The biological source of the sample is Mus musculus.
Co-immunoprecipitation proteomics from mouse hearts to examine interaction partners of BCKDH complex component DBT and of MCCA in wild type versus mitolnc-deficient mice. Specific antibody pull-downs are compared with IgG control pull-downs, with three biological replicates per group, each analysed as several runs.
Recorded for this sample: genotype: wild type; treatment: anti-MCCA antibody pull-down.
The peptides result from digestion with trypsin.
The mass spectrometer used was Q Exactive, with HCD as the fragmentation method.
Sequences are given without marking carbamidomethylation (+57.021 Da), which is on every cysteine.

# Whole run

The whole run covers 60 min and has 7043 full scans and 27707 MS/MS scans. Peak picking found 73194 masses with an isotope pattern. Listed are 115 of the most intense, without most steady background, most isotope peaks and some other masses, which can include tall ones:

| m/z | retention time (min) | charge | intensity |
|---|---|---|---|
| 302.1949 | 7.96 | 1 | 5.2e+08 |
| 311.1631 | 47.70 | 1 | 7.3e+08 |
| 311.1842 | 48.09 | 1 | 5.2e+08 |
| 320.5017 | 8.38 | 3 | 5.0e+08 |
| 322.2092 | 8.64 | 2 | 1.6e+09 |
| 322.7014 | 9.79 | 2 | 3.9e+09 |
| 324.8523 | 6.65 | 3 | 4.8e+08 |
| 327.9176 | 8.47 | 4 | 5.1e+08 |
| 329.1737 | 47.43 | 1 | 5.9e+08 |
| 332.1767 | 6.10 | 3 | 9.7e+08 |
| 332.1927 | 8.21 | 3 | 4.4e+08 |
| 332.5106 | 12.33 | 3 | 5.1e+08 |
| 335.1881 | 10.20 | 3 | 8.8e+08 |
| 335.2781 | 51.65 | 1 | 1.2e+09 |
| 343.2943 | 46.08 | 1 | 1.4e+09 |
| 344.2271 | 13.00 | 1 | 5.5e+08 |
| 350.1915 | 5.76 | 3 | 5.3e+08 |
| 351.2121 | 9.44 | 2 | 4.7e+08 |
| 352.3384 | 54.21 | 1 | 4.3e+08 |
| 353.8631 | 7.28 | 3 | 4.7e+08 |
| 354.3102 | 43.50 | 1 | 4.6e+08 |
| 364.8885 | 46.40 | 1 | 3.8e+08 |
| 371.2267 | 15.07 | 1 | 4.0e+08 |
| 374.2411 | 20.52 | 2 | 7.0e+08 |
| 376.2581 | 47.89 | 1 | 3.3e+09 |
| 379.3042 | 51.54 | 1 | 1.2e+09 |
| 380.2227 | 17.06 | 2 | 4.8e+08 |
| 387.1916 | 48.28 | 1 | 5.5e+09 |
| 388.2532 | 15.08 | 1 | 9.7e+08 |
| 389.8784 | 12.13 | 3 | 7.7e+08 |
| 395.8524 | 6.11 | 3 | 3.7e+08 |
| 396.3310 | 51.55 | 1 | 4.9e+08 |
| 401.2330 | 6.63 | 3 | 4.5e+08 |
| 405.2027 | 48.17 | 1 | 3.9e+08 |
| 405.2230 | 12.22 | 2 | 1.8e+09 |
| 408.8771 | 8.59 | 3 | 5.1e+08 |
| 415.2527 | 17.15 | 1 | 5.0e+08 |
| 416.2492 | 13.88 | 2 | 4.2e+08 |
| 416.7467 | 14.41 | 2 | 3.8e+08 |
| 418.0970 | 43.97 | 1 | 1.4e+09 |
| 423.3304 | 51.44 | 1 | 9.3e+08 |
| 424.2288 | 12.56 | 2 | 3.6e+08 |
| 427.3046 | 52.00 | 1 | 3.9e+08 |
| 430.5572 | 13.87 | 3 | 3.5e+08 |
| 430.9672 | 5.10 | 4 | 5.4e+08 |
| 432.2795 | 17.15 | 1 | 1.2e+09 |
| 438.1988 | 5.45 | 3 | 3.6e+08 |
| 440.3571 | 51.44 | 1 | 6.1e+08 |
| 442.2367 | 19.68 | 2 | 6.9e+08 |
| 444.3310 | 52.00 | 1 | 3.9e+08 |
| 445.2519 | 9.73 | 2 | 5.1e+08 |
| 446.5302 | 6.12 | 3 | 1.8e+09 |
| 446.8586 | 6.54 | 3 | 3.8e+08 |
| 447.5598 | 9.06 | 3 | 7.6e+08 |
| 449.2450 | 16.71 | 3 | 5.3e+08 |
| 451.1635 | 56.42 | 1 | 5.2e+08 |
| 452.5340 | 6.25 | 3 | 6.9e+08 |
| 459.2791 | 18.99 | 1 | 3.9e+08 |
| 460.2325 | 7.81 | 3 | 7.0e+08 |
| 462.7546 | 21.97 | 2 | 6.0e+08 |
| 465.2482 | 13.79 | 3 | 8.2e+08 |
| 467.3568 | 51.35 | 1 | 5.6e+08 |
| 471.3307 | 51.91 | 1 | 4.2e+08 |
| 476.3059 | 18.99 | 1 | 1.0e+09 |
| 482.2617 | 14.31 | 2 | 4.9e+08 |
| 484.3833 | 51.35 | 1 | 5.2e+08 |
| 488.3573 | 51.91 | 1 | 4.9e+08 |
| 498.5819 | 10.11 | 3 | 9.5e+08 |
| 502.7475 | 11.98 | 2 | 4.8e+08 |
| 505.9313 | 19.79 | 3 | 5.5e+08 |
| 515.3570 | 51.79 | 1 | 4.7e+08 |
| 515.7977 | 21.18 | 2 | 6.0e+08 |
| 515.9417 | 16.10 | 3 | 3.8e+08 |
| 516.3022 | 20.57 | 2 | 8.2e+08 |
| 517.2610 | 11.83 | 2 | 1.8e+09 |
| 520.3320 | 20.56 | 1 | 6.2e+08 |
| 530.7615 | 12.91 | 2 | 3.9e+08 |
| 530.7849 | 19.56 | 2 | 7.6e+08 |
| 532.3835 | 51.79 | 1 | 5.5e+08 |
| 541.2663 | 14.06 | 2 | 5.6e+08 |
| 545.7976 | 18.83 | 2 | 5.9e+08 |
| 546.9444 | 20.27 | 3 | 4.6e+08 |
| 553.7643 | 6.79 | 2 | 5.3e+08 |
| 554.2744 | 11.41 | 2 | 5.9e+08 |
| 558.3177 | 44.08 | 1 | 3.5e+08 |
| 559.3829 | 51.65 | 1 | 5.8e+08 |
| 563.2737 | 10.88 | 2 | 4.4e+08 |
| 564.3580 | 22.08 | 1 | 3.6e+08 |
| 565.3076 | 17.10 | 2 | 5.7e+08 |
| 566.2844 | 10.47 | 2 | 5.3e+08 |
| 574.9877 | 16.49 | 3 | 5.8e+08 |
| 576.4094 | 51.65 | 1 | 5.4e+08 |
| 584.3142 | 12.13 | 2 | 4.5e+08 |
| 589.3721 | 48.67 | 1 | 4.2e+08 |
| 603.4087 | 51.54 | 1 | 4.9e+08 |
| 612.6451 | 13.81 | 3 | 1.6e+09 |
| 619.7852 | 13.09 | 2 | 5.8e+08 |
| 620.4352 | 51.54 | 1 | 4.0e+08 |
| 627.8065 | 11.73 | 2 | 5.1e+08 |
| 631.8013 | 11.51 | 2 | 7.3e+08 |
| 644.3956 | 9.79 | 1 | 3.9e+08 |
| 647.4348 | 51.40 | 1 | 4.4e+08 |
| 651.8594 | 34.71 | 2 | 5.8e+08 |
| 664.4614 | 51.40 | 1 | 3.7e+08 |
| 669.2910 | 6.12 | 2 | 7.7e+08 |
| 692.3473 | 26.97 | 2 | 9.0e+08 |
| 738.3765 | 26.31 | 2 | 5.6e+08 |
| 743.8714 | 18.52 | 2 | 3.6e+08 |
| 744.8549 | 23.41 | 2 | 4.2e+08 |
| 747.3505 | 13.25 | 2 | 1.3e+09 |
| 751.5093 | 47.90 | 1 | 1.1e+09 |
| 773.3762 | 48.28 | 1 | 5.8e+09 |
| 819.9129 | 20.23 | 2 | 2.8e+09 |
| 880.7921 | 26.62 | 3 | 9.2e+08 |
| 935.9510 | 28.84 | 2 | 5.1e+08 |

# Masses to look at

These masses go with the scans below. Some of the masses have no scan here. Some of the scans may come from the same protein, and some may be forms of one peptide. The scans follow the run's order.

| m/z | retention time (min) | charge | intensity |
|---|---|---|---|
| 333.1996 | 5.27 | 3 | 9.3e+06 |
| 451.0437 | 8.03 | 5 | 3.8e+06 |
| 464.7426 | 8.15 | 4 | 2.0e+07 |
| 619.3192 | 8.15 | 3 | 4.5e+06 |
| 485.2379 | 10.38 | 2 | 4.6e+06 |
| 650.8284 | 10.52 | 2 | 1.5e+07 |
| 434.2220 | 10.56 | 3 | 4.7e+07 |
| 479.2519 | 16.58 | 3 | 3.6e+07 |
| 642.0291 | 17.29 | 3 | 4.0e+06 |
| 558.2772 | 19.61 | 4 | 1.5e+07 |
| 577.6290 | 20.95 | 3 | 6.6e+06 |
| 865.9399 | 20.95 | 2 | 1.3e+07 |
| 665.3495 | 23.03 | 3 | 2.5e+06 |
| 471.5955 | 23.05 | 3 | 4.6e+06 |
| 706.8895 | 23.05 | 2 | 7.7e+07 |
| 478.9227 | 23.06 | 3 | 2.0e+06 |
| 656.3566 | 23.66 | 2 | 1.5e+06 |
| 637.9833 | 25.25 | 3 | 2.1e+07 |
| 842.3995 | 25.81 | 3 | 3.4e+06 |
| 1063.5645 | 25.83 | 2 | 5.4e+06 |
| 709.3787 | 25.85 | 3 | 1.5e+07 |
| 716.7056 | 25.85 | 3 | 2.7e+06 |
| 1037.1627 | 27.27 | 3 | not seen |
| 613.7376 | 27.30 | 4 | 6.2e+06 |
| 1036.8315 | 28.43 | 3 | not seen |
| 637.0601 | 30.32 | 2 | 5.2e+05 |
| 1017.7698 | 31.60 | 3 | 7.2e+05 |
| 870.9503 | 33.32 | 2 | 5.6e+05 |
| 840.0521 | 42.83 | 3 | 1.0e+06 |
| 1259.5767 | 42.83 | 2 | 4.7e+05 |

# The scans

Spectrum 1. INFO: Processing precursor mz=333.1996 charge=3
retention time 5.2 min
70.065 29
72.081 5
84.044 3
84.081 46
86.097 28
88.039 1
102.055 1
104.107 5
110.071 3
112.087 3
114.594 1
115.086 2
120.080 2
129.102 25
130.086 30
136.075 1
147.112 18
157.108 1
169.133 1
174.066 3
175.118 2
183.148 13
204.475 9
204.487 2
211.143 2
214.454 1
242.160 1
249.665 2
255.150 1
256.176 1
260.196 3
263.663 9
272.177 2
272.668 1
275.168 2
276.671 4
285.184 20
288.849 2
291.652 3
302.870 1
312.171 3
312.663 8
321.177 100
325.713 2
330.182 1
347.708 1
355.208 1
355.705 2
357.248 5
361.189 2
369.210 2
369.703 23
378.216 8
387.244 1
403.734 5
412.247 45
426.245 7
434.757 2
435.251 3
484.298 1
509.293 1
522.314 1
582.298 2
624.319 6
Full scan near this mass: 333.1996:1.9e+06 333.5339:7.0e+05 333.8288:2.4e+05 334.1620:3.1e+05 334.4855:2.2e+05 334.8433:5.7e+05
Rank 1: RVNRDPIK
Conf.: confident
Competing matches: n/a
Assigned peaks: 70.07 P immonium, 72.08 V immonium, 84.08 K-NH3 immonium, 86.10 L/I immonium, 88.04 D immonium, 112.09 R-NH3 immonium, 120.08 b2-NH3(2+), 129.10 y1-H2O, 130.09 y1-NH3, 147.11 y1, 183.15 internal PI-CO, 211.14 internal PI, 255.15 b4-NH3(2+), 256.18 b2, 260.20 y2, 263.66 b4(2+), 312.17 b5-H2O(2+), 312.66 b5-NH3(2+), 321.18 b5(2+), 357.25 y3, 361.19 b6-NH3(2+), 369.70 b6(2+), 426.25 b7(2+), 509.29 b4-NH3, 624.32 b5-NH3

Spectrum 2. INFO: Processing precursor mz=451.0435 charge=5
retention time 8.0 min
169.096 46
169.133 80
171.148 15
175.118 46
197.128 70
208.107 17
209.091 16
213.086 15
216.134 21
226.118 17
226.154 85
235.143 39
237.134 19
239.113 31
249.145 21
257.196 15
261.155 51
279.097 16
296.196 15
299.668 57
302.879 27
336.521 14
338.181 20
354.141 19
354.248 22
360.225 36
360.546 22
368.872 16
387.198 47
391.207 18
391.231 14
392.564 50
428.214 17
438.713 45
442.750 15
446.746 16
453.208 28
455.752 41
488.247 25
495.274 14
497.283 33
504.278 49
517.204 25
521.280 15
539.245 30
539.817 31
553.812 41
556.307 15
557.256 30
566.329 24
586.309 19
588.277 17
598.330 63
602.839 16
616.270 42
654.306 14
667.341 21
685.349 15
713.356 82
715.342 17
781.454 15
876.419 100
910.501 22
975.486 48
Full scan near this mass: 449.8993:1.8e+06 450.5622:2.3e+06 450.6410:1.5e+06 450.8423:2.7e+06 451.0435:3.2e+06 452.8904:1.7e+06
Rank 1: APPKKPDSKEPVVYDTHVNK isolated at M+2
Conf.: fairly confident
Competing matches: n/a
Assigned peaks: 169.10 b2, 249.15 y4(2+), 261.16 y2, 296.20 internal PVV, 299.67 y5(2+), 338.18 internal THV, 354.14 internal DTH, 354.25 internal PKK, 360.23 y3, 391.21 y10(3+), 428.21 internal KPDS, 438.71 y7(2+), 453.21 internal DTHV, 488.25 y8(2+), 497.28 y4, 517.20 internal YDTH, 557.26 internal PDSKE, 566.33 internal PKKPD, 586.31 y10(2+), 598.33 y5, 654.31 internal PDSKEP, 713.36 y6, 876.42 y7, 975.49 y8

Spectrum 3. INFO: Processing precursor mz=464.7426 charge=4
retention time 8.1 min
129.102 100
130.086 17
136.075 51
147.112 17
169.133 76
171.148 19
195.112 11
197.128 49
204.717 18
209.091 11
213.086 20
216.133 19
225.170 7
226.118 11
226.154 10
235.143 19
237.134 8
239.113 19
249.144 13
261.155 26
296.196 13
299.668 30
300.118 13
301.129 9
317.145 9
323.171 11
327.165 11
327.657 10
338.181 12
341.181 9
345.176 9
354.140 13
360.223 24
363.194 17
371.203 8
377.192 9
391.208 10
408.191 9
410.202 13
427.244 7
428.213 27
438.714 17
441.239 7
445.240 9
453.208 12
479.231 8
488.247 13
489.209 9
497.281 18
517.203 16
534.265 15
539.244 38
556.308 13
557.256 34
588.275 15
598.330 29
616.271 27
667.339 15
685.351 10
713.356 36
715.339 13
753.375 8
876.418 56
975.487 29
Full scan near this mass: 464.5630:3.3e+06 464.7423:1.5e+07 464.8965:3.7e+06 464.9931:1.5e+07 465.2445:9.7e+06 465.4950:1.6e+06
Rank 1: KPDSKEPVVYDTHVNK
Conf.: confident
Competing matches: n/a
Assigned peaks: 129.10 y1-H2O, 130.09 y1-NH3, 136.08 Y immonium, 147.11 y1, 169.13 internal PV-CO, 197.13 internal PV, 213.09 internal PD, 216.13 internal SK, 226.15 b2, 237.13 internal HV, 239.11 internal TH, 249.14 y4(2+), 261.16 y2, 296.20 internal PVV, 299.67 y5(2+), 300.12 internal PDS, 323.17 b3-H2O, 327.17 internal SKE-H2O, 338.18 internal THV, 341.18 b3, 345.18 internal SKE, 354.14 internal DTH, 360.22 y3, 391.21 y10(3+), 410.20 b4-H2O, 428.21 b4, 438.71 y7(2+), 441.24 b8(2+), 453.21 internal DTHV, 488.25 y8(2+), 497.28 y4, 517.20 internal YDTH, 556.31 b5, 557.26 internal PDSKE, 598.33 y5, 667.34 b6-H2O, 685.35 b6, 713.36 y6, 876.42 y7, 975.49 y8

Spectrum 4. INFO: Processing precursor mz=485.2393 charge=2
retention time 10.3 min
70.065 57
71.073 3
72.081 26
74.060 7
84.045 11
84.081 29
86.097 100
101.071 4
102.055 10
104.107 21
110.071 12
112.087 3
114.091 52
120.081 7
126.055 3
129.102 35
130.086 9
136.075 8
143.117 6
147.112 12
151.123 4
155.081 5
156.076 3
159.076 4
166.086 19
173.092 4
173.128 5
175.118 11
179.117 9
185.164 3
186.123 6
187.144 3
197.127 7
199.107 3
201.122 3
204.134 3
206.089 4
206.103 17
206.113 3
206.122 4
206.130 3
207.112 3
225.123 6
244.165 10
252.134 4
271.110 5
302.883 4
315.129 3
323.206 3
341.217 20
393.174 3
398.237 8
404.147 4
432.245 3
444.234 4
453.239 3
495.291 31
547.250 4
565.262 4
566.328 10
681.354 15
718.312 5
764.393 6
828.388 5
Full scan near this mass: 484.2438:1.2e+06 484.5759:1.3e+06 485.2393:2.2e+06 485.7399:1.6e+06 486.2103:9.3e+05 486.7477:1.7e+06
Rank 1: (+42.01)-VM(+15.99)DAPGPPK
Conf.: fairly confident
Competing matches: n/a
Assigned peaks: 70.07 P immonium, 72.08 V immonium, 84.08 K-NH3 immonium, 114.09 a1, 129.10 y1-H2O, 130.09 y1-NH3, 147.11 y1, 225.12 b2-CH4SO, 244.17 y2, 252.13 internal PGP, 271.11 b2-H2O, 323.21 y3-H2O, 341.22 y3, 398.24 y4, 404.15 b3, 453.24 precursor-CH4SO(2+), 495.29 y5, 565.26 b6-CH4SO, 566.33 y6, 681.35 y7, 764.39 y8-CH4SO, 828.39 y8

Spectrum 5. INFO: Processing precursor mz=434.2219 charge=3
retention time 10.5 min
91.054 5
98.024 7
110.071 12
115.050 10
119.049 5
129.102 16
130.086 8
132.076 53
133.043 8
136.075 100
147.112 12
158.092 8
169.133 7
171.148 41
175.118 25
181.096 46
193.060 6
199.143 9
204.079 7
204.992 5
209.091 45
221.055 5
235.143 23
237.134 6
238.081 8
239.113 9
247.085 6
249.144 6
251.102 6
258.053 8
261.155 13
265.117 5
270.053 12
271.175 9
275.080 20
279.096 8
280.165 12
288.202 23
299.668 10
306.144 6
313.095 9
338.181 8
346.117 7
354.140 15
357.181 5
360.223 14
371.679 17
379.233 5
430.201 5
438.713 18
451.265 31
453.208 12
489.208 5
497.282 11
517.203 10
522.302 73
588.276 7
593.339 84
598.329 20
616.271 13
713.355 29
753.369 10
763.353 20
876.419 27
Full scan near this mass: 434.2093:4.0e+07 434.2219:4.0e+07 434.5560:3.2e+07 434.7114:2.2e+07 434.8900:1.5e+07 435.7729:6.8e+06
Relative to scan 3, the neutral mass is about 555.30 Da lighter. Recurring here: scan 3's y3, y4, y4(2+), y5, y5(2+), y6, y7 and y7(2+).
Rank 1: EPVVYDTHVNK
Conf.: confident
Competing matches: n/a
Assigned peaks: 110.07 H immonium, 129.10 y1-H2O, 130.09 y1-NH3, 136.08 Y immonium, 147.11 y1, 209.09 b2-H2O, 249.14 y4(2+), 261.16 y2, 299.67 y5(2+), 338.18 internal THV, 354.14 internal DTH, 357.18 y6(2+), 360.22 y3, 430.20 y7-NH3(2+), 438.71 y7(2+), 453.21 internal DTHV, 497.28 y4, 517.20 internal YDTH, 598.33 y5, 713.36 y6, 876.42 y7
Likely also present: NCAAYLR (2+, m/z 434.21): 175.12 y1, 275.08 b2, 288.20 y2, 346.12 b3, 451.27 y3, 522.30 y4, 593.34 y5, 753.37 y6

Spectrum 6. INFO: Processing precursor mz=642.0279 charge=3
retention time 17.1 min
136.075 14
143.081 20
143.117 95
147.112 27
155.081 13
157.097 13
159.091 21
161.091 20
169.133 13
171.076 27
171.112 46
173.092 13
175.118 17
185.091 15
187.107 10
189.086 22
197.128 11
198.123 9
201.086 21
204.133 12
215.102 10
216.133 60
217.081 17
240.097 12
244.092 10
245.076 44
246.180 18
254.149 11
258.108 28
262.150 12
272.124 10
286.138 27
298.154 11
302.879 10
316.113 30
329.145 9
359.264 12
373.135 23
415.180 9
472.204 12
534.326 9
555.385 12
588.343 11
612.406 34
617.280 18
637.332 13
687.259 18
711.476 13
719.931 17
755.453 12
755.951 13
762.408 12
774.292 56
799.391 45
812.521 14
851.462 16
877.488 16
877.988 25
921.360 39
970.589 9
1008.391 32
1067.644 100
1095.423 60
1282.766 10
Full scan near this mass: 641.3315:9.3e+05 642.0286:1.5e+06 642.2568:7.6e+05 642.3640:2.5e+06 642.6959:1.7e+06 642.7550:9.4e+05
Rank 1: AVN(+0.98)EAGVSKPSATVGPVIVK
Conf.: confident
Competing matches: n/a
Assigned peaks: 143.12 a2, 147.11 y1, 171.11 b2, 240.10 internal EAG-H2O, 246.18 y2, 254.15 internal VGP, 258.11 internal EAG, 286.14 b3, 316.11 internal N(+0.98)EA, 359.26 y3, 373.14 internal N(+0.98)EAG, 415.18 b4, 534.33 y11(2+), 555.39 y5, 612.41 y6, 711.48 y7, 719.93 y15(2+), 755.45 y16(2+), 755.95 y16(2+) M+1, 812.52 y8, 877.49 y18(2+), 877.99 y18(2+) M+1, 970.59 y10, 1067.64 y11, 1282.77 y13

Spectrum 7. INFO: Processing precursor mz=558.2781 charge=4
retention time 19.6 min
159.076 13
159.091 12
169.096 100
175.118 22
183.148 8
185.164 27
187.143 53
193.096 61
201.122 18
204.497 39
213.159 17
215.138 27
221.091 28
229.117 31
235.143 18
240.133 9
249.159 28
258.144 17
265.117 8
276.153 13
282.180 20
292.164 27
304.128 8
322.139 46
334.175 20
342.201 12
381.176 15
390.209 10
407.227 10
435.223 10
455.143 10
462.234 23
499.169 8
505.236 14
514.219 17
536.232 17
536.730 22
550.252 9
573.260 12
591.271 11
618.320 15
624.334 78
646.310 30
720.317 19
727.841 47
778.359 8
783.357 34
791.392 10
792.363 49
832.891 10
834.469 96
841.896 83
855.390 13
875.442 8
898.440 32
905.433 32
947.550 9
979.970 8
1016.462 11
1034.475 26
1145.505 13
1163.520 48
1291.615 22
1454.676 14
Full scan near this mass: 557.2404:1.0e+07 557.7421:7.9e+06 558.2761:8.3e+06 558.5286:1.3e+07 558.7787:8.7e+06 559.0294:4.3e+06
Rank 1: ITGYIVEYKEEGKEEWEK
Conf.: confident
Competing matches: n/a
Assigned peaks: 159.08 internal TG, 159.09 W immonium, 185.16 internal IV-CO, 187.14 a2, 193.10 internal GY-CO, 201.12 internal VE-CO, 213.16 internal IV, 215.14 b2, 221.09 internal GY, 229.12 internal VE, 258.14 y2-H2O, 276.15 y2, 292.16 internal YK, 304.13 internal TGY-H2O, 322.14 internal TGY, 334.18 internal GYI, 342.20 internal IVE, 407.23 a4, 435.22 b4, 462.23 y3, 550.25 internal EYKE, 573.26 y4-H2O, 591.27 y4, 646.31 y10(2+), 720.32 y5, 727.84 y11(2+), 783.36 y12-H2O(2+), 792.36 y12(2+), 832.89 y13-H2O(2+), 841.90 y13(2+), 898.44 y14(2+), 905.43 y7, 979.97 y15(2+), 1016.46 y8-H2O, 1034.48 y8, 1145.51 y9-H2O, 1163.52 y9, 1291.62 y10, 1454.68 y11

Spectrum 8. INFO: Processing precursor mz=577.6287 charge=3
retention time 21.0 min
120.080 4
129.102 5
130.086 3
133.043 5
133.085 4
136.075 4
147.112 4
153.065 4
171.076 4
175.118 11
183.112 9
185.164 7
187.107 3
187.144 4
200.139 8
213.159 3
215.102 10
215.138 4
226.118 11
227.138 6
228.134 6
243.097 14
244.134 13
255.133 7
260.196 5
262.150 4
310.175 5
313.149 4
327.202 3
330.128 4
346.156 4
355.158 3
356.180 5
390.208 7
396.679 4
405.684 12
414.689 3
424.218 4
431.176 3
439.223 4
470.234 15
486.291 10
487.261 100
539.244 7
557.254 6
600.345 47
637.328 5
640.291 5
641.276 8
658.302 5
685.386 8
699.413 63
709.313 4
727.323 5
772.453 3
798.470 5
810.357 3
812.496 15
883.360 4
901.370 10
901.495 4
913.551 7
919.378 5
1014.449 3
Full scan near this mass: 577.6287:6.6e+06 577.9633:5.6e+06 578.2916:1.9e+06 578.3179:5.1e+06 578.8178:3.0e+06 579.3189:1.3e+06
Rank 1: QVVDDTCTLVIPQSR
Conf.: confident
Competing matches: n/a
Assigned peaks: 133.04 C(cam) immonium, 175.12 y1, 185.16 internal LV-CO, 187.11 internal VD-CO, 187.14 internal TL-CO, 200.14 a2, 213.16 internal LV, 215.10 internal VD, 215.14 internal TL, 226.12 internal PQ, 228.13 b2, 244.13 y4(2+), 262.15 y2, 310.18 b3-NH3, 313.15 internal PQS, 327.20 b3, 330.13 internal VDD, 390.21 y3, 424.22 b4-H2O, 431.18 internal VDDT, 470.23 y4-NH3, 487.26 y4, 539.24 b5-H2O, 557.25 b5, 600.35 y5, 640.29 b6-H2O, 641.28 b6-NH3, 658.30 b6, 699.41 y6, 812.50 y7, 901.37 b8-H2O, 913.55 y8, 919.38 b8, 1014.45 b9-H2O

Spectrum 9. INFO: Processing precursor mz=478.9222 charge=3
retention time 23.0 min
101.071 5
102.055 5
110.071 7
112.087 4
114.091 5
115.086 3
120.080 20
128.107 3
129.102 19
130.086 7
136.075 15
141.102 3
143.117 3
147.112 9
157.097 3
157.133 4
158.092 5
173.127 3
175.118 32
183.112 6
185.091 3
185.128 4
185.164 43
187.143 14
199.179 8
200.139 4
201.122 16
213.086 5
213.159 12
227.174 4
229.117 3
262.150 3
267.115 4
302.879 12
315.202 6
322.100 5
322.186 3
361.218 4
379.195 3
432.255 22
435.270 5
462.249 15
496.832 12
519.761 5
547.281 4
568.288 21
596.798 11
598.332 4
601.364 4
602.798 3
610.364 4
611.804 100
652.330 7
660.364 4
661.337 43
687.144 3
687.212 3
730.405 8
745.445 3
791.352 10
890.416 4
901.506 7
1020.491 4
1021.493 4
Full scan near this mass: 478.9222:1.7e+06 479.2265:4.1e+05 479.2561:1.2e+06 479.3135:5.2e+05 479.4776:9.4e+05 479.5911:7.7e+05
Rank 1: IVSPDLQLDASVR and a sodium ion in place of a proton (+21.982 Da), position not fixed by the fragments
Conf.: fairly confident
Competing matches: n/a
Assigned peaks: 101.07 Q immonium, 112.09 R-NH3 immonium, 157.10 internal SP-CO, 158.09 y1-NH3, 175.12 y1, 185.09 internal SP, 185.16 a2, 201.12 internal LD-CO, 213.16 b2, 229.12 internal LD, 322.10 internal SPD(+21.98), 361.22 y3, 379.20 y10(3+), 432.26 y4, 519.76 y9(2+), 547.28 y5, 568.29 y10(2+), 602.80 y11-H2O(2+), 611.80 y11(2+), 652.33 y12-H2O(2+), 660.36 y6, 661.34 y12(2+), 901.51 y8, 1021.49 y9-NH3

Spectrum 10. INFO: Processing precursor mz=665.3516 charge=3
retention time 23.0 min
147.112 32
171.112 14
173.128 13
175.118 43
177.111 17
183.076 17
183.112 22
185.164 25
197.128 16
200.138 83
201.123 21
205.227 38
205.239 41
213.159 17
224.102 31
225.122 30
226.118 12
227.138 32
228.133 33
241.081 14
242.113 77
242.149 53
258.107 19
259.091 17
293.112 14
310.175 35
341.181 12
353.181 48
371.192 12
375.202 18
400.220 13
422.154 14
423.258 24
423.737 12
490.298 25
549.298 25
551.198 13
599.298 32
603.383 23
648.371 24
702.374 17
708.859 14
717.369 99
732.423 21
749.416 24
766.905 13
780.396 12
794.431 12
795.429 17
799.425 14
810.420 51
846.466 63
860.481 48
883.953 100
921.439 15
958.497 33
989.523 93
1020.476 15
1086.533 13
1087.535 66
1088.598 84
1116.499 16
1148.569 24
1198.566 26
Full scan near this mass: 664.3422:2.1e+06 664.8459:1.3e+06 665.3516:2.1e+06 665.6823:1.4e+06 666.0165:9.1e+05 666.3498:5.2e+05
Rank 1: NLFSVPGAPDKPTVSSVTR + a sodium ion in place of a proton (+21.982 Da) (site open)
Conf.: fairly confident
Competing matches: n/a
Assigned peaks: 175.12 y1, 200.14 a2, 226.12 internal PGA, 228.13 b2, 341.18 internal SVPG, 375.20 b3, 423.74 y8(2+), 549.30 y5, 648.37 y6, 708.86 y14-NH3(2+), 717.37 y14(2+), 749.42 y7, 846.47 y8, 883.95 y17(2+), 1020.48 b10, 1148.57 b11

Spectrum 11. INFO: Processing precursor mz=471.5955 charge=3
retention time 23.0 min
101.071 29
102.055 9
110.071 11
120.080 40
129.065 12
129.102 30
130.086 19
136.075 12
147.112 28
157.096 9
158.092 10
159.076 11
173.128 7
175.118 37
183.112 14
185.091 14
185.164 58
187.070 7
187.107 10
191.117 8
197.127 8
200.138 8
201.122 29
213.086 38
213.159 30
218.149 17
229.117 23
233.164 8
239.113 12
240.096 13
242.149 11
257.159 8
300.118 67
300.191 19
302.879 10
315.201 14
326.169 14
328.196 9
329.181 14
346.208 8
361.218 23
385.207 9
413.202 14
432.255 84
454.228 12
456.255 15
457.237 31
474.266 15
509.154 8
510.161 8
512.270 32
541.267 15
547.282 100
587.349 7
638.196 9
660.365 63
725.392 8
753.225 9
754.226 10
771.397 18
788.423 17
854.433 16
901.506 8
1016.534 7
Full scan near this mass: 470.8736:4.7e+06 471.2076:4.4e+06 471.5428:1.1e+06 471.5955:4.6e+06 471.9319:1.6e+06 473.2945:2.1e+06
Compared with scan 9, the neutral mass is about 21.98 Da lighter. The peaks in common include that scan's b2, y1, y3, y4, y5, y6 and y8.
Rank 1: IVSPDLQLDASVR
Conf.: confident
Competing matches: n/a
Assigned peaks: 101.07 Q immonium, 157.10 internal SP-CO, 158.09 y1-NH3, 159.08 internal AS, 175.12 y1, 185.09 internal SP, 185.16 a2, 187.07 internal DA, 187.11 internal VS, 201.12 internal DL-CO, 213.09 internal PD, 213.16 b2, 229.12 internal DL, 242.15 internal LQ, 257.16 y2-NH3, 300.12 internal SPD, 300.19 b3, 326.17 internal PDL, 361.22 y3, 413.20 internal SPDL, 432.26 y4, 454.23 internal PDLQ, 512.27 b5, 547.28 y5, 660.37 y6, 771.40 y7-NH3, 788.42 y7, 901.51 y8, 1016.53 y9

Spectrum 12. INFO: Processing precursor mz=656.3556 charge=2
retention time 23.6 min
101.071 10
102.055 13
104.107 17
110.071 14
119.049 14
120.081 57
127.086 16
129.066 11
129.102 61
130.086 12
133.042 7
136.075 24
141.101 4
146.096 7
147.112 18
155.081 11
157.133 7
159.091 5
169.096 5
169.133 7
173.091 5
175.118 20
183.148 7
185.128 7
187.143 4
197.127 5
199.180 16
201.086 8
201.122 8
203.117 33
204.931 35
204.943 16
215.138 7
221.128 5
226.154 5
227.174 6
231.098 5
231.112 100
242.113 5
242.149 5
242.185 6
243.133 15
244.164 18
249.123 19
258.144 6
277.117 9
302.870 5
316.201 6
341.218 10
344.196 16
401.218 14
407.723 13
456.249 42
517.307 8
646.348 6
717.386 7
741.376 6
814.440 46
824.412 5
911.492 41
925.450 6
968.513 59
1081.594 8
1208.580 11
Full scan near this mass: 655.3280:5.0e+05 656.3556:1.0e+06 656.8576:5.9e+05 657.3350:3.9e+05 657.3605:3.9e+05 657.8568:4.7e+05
Rank 1: (+26.02)-FGIGPPAETIQR
Conf.: fairly confident
Competing matches: n/a
Assigned peaks: 101.07 Q immonium, 102.06 E immonium, 120.08 F immonium, 127.09 internal GP-CO, 141.10 internal PA-CO, 146.10 a1, 155.08 internal GP, 169.10 internal PA, 173.09 internal AE-CO, 175.12 y1, 187.14 internal TI-CO, 197.13 internal TI-H2O, 201.09 internal AE, 203.12 a2, 215.14 internal TI, 231.10 internal ET, 231.11 b2, 242.15 internal IQ, 316.20 a3, 344.20 b3, 401.22 b4, 407.72 y7(2+), 456.25 y8(2+), 517.31 y4, 646.35 y5, 717.39 y6, 814.44 y7, 911.49 y8, 968.51 y9, 1081.59 y10

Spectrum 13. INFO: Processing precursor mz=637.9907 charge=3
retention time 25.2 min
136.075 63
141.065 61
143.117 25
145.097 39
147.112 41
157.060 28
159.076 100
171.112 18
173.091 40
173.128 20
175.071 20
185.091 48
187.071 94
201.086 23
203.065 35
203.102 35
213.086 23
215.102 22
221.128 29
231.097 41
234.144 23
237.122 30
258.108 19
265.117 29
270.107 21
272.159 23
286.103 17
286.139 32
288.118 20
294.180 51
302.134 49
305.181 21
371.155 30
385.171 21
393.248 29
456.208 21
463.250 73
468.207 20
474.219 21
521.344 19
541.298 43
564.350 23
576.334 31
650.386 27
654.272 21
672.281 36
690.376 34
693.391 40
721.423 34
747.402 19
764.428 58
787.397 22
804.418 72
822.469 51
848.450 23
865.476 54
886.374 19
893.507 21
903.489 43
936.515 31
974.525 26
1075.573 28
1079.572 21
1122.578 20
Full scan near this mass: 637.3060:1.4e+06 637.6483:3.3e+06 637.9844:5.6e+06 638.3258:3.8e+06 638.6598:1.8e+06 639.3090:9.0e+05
Rank 1: SDTGLYSITAVNNLGTASK
Conf.: confident
Competing matches: n/a
Assigned peaks: 136.08 Y immonium, 147.11 y1, 175.07 a2, 203.07 b2, 234.14 y2, 272.16 internal TGL, 286.10 b3-H2O, 305.18 y3, 456.21 b5-H2O, 463.25 y5, 474.22 b5, 576.33 y6, 690.38 y7, 787.40 y8-NH3, 804.42 y8, 903.49 y9, 974.53 y10, 1075.57 y11

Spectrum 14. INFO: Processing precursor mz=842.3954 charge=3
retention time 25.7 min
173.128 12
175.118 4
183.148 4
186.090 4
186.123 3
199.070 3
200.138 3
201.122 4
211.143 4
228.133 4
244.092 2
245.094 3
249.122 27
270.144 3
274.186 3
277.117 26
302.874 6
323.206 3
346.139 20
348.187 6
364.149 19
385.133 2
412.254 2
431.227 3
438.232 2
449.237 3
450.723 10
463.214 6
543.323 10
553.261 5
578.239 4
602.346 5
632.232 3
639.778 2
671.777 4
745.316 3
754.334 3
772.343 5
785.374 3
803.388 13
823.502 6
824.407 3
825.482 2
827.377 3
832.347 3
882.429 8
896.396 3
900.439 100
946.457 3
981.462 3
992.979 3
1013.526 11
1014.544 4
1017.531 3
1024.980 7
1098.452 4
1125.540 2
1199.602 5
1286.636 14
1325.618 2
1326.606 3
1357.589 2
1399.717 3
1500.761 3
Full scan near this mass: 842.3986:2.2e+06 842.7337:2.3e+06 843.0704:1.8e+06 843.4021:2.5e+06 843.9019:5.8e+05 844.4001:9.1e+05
Rank 1: FESISADQM(+15.99)TLSWLPPKDDGGSK
Conf.: confident
Competing matches: n/a
Assigned peaks: 173.13 internal SI-CO, 183.15 internal LP-CO, 201.12 internal SI, 211.14 internal LP, 244.09 internal DQ, 249.12 a2, 277.12 b2, 323.21 internal PPK, 346.14 b3-H2O, 348.19 y4, 364.15 b3, 438.23 internal PPKD, 450.72 y9(2+), 463.21 y5, 553.26 internal PPKDD, 578.24 y6, 785.37 y8-H2O, 803.39 y8, 824.41 y15(2+), 882.43 y9-H2O, 900.44 y9, 981.46 y18(2+), 992.98 y19-CH4SO(2+), 1013.53 y10, 1024.98 y19(2+), 1199.60 y11, 1286.64 y12, 1399.72 y13, 1500.76 y14

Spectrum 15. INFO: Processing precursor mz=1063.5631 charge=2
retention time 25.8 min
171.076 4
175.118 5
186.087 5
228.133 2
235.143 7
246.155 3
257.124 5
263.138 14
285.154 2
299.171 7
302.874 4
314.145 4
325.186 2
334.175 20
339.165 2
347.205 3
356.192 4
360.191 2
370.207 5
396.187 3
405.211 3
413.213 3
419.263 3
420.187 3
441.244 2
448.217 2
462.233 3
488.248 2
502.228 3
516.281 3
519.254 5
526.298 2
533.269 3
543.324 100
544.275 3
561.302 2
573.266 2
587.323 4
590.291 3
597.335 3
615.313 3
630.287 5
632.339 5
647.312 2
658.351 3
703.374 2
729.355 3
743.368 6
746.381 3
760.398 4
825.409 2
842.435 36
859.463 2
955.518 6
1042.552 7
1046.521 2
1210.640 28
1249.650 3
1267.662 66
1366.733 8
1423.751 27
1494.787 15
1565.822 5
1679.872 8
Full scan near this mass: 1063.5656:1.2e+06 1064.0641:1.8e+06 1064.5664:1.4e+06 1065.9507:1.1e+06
Rank 1: VYAINAAGVGPASLPSDPVTAR
Conf.: confident
Competing matches: n/a
Assigned peaks: 175.12 y1, 186.09 internal NA, 228.13 internal IN, 235.14 a2, 246.16 y2, 257.12 internal NAA, 263.14 b2, 285.15 internal AGVG, 299.17 internal AIN, 314.15 internal NAAG, 325.19 internal VGPA, 334.18 b3, 347.21 y3, 370.21 internal AINA, 462.23 internal YAIN, 526.30 y5-NH3, 543.32 y5, 544.28 b5-NH3, 561.30 b5, 615.31 b6-NH3, 632.34 b6, 658.35 y6, 703.37 b7, 743.37 b8-NH3, 760.40 b8, 825.41 y8-NH3, 842.44 y8, 859.46 b9, 955.52 y9, 1042.55 y10, 1210.64 y12, 1249.65 y13-H2O, 1267.66 y13, 1366.73 y14, 1423.75 y15, 1494.79 y16, 1565.82 y17, 1679.87 y18

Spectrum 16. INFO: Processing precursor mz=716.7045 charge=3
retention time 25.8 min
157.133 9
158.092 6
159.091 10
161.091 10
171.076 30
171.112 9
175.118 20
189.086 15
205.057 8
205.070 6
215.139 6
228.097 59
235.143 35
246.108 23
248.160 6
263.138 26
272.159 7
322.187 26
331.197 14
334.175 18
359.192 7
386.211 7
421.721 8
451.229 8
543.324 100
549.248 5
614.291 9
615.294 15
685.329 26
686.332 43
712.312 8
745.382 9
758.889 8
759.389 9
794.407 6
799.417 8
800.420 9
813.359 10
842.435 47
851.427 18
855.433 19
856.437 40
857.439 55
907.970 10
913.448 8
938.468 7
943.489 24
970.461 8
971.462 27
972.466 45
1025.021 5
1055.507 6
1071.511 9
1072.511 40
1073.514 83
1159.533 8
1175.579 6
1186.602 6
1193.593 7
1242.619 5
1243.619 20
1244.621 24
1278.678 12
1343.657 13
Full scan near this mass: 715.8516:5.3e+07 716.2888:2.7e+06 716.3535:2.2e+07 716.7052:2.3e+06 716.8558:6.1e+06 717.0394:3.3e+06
Rank 1: no confident match

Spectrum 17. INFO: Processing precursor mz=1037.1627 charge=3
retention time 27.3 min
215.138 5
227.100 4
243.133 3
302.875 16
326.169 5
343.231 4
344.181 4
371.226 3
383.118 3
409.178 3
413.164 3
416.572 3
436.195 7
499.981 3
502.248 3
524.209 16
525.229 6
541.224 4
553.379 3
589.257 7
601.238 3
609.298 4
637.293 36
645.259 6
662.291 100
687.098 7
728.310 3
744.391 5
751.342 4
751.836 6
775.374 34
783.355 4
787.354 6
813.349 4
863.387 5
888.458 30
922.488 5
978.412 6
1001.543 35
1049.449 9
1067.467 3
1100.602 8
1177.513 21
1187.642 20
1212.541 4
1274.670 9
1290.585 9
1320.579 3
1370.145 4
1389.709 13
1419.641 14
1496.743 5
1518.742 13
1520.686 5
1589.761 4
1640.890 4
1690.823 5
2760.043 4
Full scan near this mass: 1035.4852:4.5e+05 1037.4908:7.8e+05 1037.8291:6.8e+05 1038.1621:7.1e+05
Rank 1: DGVHDIPEDAQLETAEN(+0.98)SSVIIIPECTR
Conf.: confident
Competing matches: n/a
Assigned peaks: 215.14 internal LE-CO, 227.10 internal PE, 243.13 internal LE, 326.17 internal DIP, 344.18 internal LET, 409.18 b4, 413.16 internal PEDA, 436.20 y3, 524.21 b5, 525.23 b10(2+), 541.22 internal PEDAQ, 589.26 b11(2+), 609.30 a6, 637.29 b6, 645.26 y5-NH3, 662.29 y5, 751.84 b14-H2O(2+), 775.37 y6, 787.35 b15-H2O(2+), 863.39 b8, 888.46 y7, 978.41 b9, 1001.54 y8, 1049.45 b10, 1100.60 y9, 1177.51 b11, 1187.64 y10, 1274.67 y11, 1290.59 b12, 1389.71 y12, 1419.64 b13, 1518.74 y13, 1520.69 b14, 1589.76 y14, 1690.82 y15

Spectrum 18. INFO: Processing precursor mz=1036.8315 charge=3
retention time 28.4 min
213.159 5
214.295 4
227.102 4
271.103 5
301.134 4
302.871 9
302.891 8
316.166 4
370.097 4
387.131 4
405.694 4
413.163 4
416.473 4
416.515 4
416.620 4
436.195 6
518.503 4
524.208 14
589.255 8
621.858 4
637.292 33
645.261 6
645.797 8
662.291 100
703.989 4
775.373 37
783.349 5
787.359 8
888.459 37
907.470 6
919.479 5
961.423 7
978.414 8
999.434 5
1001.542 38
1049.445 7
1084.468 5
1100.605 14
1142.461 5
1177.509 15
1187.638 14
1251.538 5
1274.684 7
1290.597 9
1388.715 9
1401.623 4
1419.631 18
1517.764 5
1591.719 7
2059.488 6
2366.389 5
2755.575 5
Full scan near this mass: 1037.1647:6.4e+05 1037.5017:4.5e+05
Relative to scan 17, this peptide measures about 0.99 Da lighter. Shared peaks include that scan's y3, y5, y6, y7, y8, y9, y10 and y11. Shifted by that mass: that scan's y12 to 1388.72, y13 to 1517.76.
Rank 1: DGVHDIPEDAQLETAENSSVIIIPECTR
Conf.: confident
Competing matches: n/a
Assigned peaks: 213.16 internal VI, 227.10 internal PE, 387.13 internal PEC, 413.16 internal PEDA, 436.20 y3, 524.21 b5, 589.26 b11(2+), 637.29 b6, 645.26 y5-NH3, 645.80 b12(2+), 662.29 y5, 775.37 y6, 787.36 b15-H2O(2+), 888.46 y7, 961.42 b18(2+), 978.41 b9, 1001.54 y8, 1049.45 b10, 1100.61 y9, 1177.51 b11, 1187.64 y10, 1274.68 y11, 1290.60 b12, 1388.72 y12, 1401.62 b13-H2O, 1419.63 b13, 1517.76 y13, 1591.72 b15

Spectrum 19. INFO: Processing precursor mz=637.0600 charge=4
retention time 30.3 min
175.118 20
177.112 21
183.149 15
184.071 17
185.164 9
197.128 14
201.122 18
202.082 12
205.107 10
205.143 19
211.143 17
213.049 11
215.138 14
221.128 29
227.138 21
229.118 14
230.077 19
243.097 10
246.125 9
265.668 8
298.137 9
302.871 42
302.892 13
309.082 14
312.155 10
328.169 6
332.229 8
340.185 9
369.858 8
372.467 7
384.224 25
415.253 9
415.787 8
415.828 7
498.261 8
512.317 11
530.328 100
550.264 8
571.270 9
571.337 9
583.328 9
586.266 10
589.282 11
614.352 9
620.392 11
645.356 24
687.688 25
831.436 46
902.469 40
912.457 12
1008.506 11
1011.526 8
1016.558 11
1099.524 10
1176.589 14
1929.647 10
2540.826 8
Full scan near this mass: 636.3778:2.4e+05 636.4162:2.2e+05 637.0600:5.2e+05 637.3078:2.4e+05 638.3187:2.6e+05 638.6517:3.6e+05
Rank 1: NDGGSPVTHYIVECLAWDPTGKK isolated at M+1
Conf.: fairly confident
Competing matches: n/a
Assigned peaks: 202.08 a2, 213.05 b2-NH3, 230.08 b2, 265.67 y5(2+), 332.23 y3, 384.22 internal PTGK, 512.32 y5-H2O, 530.33 y5, 571.27 b11(2+), 645.36 y6, 831.44 y7, 902.47 y8

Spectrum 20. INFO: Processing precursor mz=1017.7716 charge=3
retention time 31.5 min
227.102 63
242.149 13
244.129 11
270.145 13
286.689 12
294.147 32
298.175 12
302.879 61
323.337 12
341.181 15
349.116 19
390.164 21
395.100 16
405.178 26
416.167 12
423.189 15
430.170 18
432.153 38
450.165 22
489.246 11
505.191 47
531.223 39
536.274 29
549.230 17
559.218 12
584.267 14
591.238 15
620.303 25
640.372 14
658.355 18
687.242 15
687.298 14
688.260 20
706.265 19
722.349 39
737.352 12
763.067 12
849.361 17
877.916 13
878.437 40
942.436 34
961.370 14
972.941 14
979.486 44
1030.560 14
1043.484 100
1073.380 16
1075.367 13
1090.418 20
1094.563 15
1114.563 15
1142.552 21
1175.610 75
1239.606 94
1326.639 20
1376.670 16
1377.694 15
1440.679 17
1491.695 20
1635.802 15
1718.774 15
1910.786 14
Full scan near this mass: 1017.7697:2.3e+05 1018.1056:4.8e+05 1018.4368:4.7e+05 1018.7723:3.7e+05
Rank 1: NSM(+15.99)TVNWEEPEYDGGSPVTGYWLEM(+15.99)K
Conf.: confident
Competing matches: n/a
Assigned peaks: 227.10 internal EP, 294.15 y2, 298.18 internal PVT, 341.18 internal GSPV, 349.12 b3, 390.16 internal PEY, 405.18 y3-H2O, 423.19 y3, 430.17 internal NWE, 432.15 b4-H2O, 450.17 b4, 505.19 internal PEYD, 531.22 b5-H2O, 536.27 y4, 549.23 b5, 620.30 y10(2+), 658.36 y5-CH4SO, 722.35 y5, 849.36 b7, 878.44 y7-CH4SO, 942.44 y7, 961.37 b8-NH3, 972.94 y17(2+), 979.49 y8-CH4SO, 1043.48 y8, 1090.42 b9-NH3, 1142.55 y9, 1175.61 y10-CH4SO, 1239.61 y10, 1326.64 y11, 1440.68 y13, 1718.77 y15

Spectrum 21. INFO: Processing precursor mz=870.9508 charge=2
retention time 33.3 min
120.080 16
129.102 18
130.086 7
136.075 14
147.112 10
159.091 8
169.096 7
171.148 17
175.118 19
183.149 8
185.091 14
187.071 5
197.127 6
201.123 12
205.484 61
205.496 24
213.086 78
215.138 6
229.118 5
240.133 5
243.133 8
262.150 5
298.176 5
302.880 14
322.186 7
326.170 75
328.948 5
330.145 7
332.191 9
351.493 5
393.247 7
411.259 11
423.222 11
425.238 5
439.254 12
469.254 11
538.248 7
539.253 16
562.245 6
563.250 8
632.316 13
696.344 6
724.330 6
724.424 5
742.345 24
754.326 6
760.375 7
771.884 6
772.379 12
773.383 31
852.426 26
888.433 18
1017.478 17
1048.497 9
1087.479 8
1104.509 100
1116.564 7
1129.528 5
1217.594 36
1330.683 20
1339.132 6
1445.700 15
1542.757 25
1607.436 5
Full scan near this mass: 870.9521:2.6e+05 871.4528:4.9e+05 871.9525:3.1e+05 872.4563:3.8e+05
Rank 1: VVPDLISEQQYFFR
Conf.: confident
Competing matches: n/a
Assigned peaks: 120.08 F immonium, 136.08 Y immonium, 171.15 a2, 175.12 y1, 322.19 y2, 326.17 internal PDL, 425.24 internal VPDL, 439.25 internal PDLI, 469.25 y3, 632.32 y4, 724.42 b7, 760.38 y5, 771.88 y12(2+), 888.43 y6, 1017.48 y7, 1087.48 y8-NH3, 1104.51 y8, 1217.59 y9, 1330.68 y10, 1445.70 y11, 1542.76 y12

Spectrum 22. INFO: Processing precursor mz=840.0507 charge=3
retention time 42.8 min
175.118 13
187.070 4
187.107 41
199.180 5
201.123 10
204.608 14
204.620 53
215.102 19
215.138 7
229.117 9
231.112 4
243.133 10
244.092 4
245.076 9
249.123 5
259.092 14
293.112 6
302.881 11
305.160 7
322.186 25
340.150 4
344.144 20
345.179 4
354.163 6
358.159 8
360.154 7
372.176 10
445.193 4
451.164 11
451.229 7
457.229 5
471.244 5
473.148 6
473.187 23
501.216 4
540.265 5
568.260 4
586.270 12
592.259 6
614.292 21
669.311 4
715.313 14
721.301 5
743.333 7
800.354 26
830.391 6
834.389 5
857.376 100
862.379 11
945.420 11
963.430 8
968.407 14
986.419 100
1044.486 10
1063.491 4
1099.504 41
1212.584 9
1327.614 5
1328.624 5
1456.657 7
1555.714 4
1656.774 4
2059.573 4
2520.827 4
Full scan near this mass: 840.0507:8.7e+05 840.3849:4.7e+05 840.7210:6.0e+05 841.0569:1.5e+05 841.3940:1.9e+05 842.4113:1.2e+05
Rank 1: DVEELEFTVEDLIEGGEYEFR
Conf.: confident
Competing matches: n/a
Assigned peaks: 175.12 y1, 187.07 internal EG, 187.11 a2, 201.12 internal TV, 215.10 b2, 215.14 internal EL-CO, 229.12 internal VE, 231.11 internal FT-H2O, 243.13 internal EL, 244.09 internal EGG, 245.08 internal ED, 249.12 internal FT, 259.09 internal EE, 293.11 internal EY, 305.16 y2-NH3, 322.19 y2, 340.15 internal VEE-H2O, 344.14 b3, 354.16 internal EEL-H2O, 358.16 internal VEE, 372.18 internal EEL, 445.19 a4, 451.23 y3, 457.23 internal VEDL, 471.24 internal VEEL, 473.19 b4, 501.22 internal EELE, 568.26 b5-H2O, 586.27 b5, 614.29 y4, 715.31 b6, 743.33 y5, 800.35 y6, 834.39 a7, 857.38 y7, 862.38 b7, 945.42 b8-H2O, 963.43 b8, 968.41 y8-H2O, 986.42 y8, 1044.49 b9-H2O, 1099.50 y9, 1212.58 y10, 1327.61 y11, 1328.62 y11 M+1, 1456.66 y12, 1555.71 y13, 1656.77 y14

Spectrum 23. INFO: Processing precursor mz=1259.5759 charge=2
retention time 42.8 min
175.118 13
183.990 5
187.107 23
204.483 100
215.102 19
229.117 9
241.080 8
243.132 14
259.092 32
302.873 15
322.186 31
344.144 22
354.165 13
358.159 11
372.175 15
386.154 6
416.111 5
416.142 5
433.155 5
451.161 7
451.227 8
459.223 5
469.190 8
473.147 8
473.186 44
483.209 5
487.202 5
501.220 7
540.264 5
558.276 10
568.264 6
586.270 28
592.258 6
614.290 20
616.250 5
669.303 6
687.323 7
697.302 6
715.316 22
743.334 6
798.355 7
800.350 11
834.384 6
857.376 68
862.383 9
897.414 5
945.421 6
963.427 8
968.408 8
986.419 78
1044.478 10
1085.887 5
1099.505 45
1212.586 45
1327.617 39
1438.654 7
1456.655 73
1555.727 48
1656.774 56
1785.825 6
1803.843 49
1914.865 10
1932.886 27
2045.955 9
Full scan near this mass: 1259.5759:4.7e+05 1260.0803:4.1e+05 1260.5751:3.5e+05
The same neutral mass as scan 22, in a different charge state and at about the same time. The peaks in common include that scan's y7, y8, y9, y10, y11, y12, y13 and y14.
Rank 1: DVEELEFTVEDLIEGGEYEFR
Conf.: confident
Competing matches: n/a
Assigned peaks: 175.12 y1, 187.11 a2, 215.10 b2, 229.12 internal VE, 241.08 internal EE-H2O, 243.13 internal EL, 259.09 internal EE, 322.19 y2, 344.14 b3, 354.17 internal EEL-H2O, 358.16 internal VEE, 372.18 internal EEL, 451.23 y3, 473.19 b4, 501.22 internal EELE, 558.28 a5, 568.26 b5-H2O, 586.27 b5, 614.29 y4, 687.32 a6, 697.30 b6-H2O, 715.32 b6, 743.33 y5, 800.35 y6, 834.38 a7, 857.38 y7, 862.38 b7, 945.42 b8-H2O, 963.43 b8, 968.41 y8-H2O, 986.42 y8, 1044.48 b9-H2O, 1099.51 y9, 1212.59 y10, 1327.62 y11, 1438.65 y12-H2O, 1456.66 y12, 1555.73 y13, 1656.77 y14, 1785.83 y15-H2O, 1803.84 y15, 1914.87 y16-H2O, 1932.89 y16, 2045.96 y17

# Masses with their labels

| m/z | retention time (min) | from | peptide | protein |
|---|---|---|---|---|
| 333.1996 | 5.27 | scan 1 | RVNRDPIK | Ttn |
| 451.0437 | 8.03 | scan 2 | APPKKPDSKEPVVYDTHVNK isolated at M+2 | Ttn |
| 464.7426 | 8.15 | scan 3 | KPDSKEPVVYDTHVNK | Ttn |
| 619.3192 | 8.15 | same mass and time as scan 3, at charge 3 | KPDSKEPVVYDTHVNK | Ttn |
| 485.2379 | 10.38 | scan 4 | (+42.01)-VM(+15.99)DAPGPPK | Ttn |
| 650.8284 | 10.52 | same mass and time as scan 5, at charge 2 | EPVVYDTHVNK | Ttn |
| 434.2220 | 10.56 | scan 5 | EPVVYDTHVNK | Ttn |
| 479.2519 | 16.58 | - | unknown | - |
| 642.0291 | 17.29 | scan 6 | AVN(+0.98)EAGVSKPSATVGPVIVK | Ttn |
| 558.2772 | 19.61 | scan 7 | ITGYIVEYKEEGKEEWEK | Ttn |
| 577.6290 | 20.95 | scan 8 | QVVDDTCTLVIPQSR | Ttn |
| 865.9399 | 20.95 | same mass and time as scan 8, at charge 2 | QVVDDTCTLVIPQSR | Ttn |
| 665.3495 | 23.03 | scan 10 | NLFSVPGAPDKPTVSSVTR with a sodium ion in place of a proton (+21.982 Da); the site is not settled | Ttn |
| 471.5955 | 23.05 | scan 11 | IVSPDLQLDASVR | Ttn |
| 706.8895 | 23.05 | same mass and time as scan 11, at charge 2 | IVSPDLQLDASVR | Ttn |
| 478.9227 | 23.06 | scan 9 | IVSPDLQLDASVR plus a sodium ion in place of a proton (+21.982 Da), site not determined | Ttn |
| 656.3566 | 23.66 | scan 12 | (+26.02)-FGIGPPAETIQR | Ttn |
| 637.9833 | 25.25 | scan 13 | SDTGLYSITAVNNLGTASK | Ttn |
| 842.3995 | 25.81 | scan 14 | FESISADQM(+15.99)TLSWLPPKDDGGSK | Ttn |
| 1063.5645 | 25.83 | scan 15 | VYAINAAGVGPASLPSDPVTAR | Ttn |
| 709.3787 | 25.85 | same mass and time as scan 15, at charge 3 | VYAINAAGVGPASLPSDPVTAR | Ttn |
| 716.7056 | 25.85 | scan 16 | unknown | - |
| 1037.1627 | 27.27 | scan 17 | DGVHDIPEDAQLETAEN(+0.98)SSVIIIPECTR | Ttn |
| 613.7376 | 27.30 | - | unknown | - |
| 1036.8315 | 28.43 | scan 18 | DGVHDIPEDAQLETAENSSVIIIPECTR | Ttn |
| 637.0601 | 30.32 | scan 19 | NDGGSPVTHYIVECLAWDPTGKK isolated at M+1 | Ttn |
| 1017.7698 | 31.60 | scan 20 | NSM(+15.99)TVNWEEPEYDGGSPVTGYWLEM(+15.99)K | Ttn |
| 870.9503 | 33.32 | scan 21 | VVPDLISEQQYFFR | Ttn |
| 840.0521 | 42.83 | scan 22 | DVEELEFTVEDLIEGGEYEFR | Ttn |
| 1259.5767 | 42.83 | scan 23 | DVEELEFTVEDLIEGGEYEFR | Ttn |

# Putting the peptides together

- Scans 1, 2, 3, 4, 5, 6, 7, 8, 9, 10, 11, 12, 13, 14, 15, 17, 18, 19, 20, 21, 22 and 23: 19 peptides of Titin (Ttn, A2ASS6). These scans cover residues 17645-17672, 17697-17705, 17760-17773, 17780-17791, 17826-17848, 17859-17879, 17882-17901, 17942-17976, 17978-17996, 18015-18037, 18101-18145, 18154-18161, 18184-18205, 18241-18258 and 18308-18320 of its 35213 residues.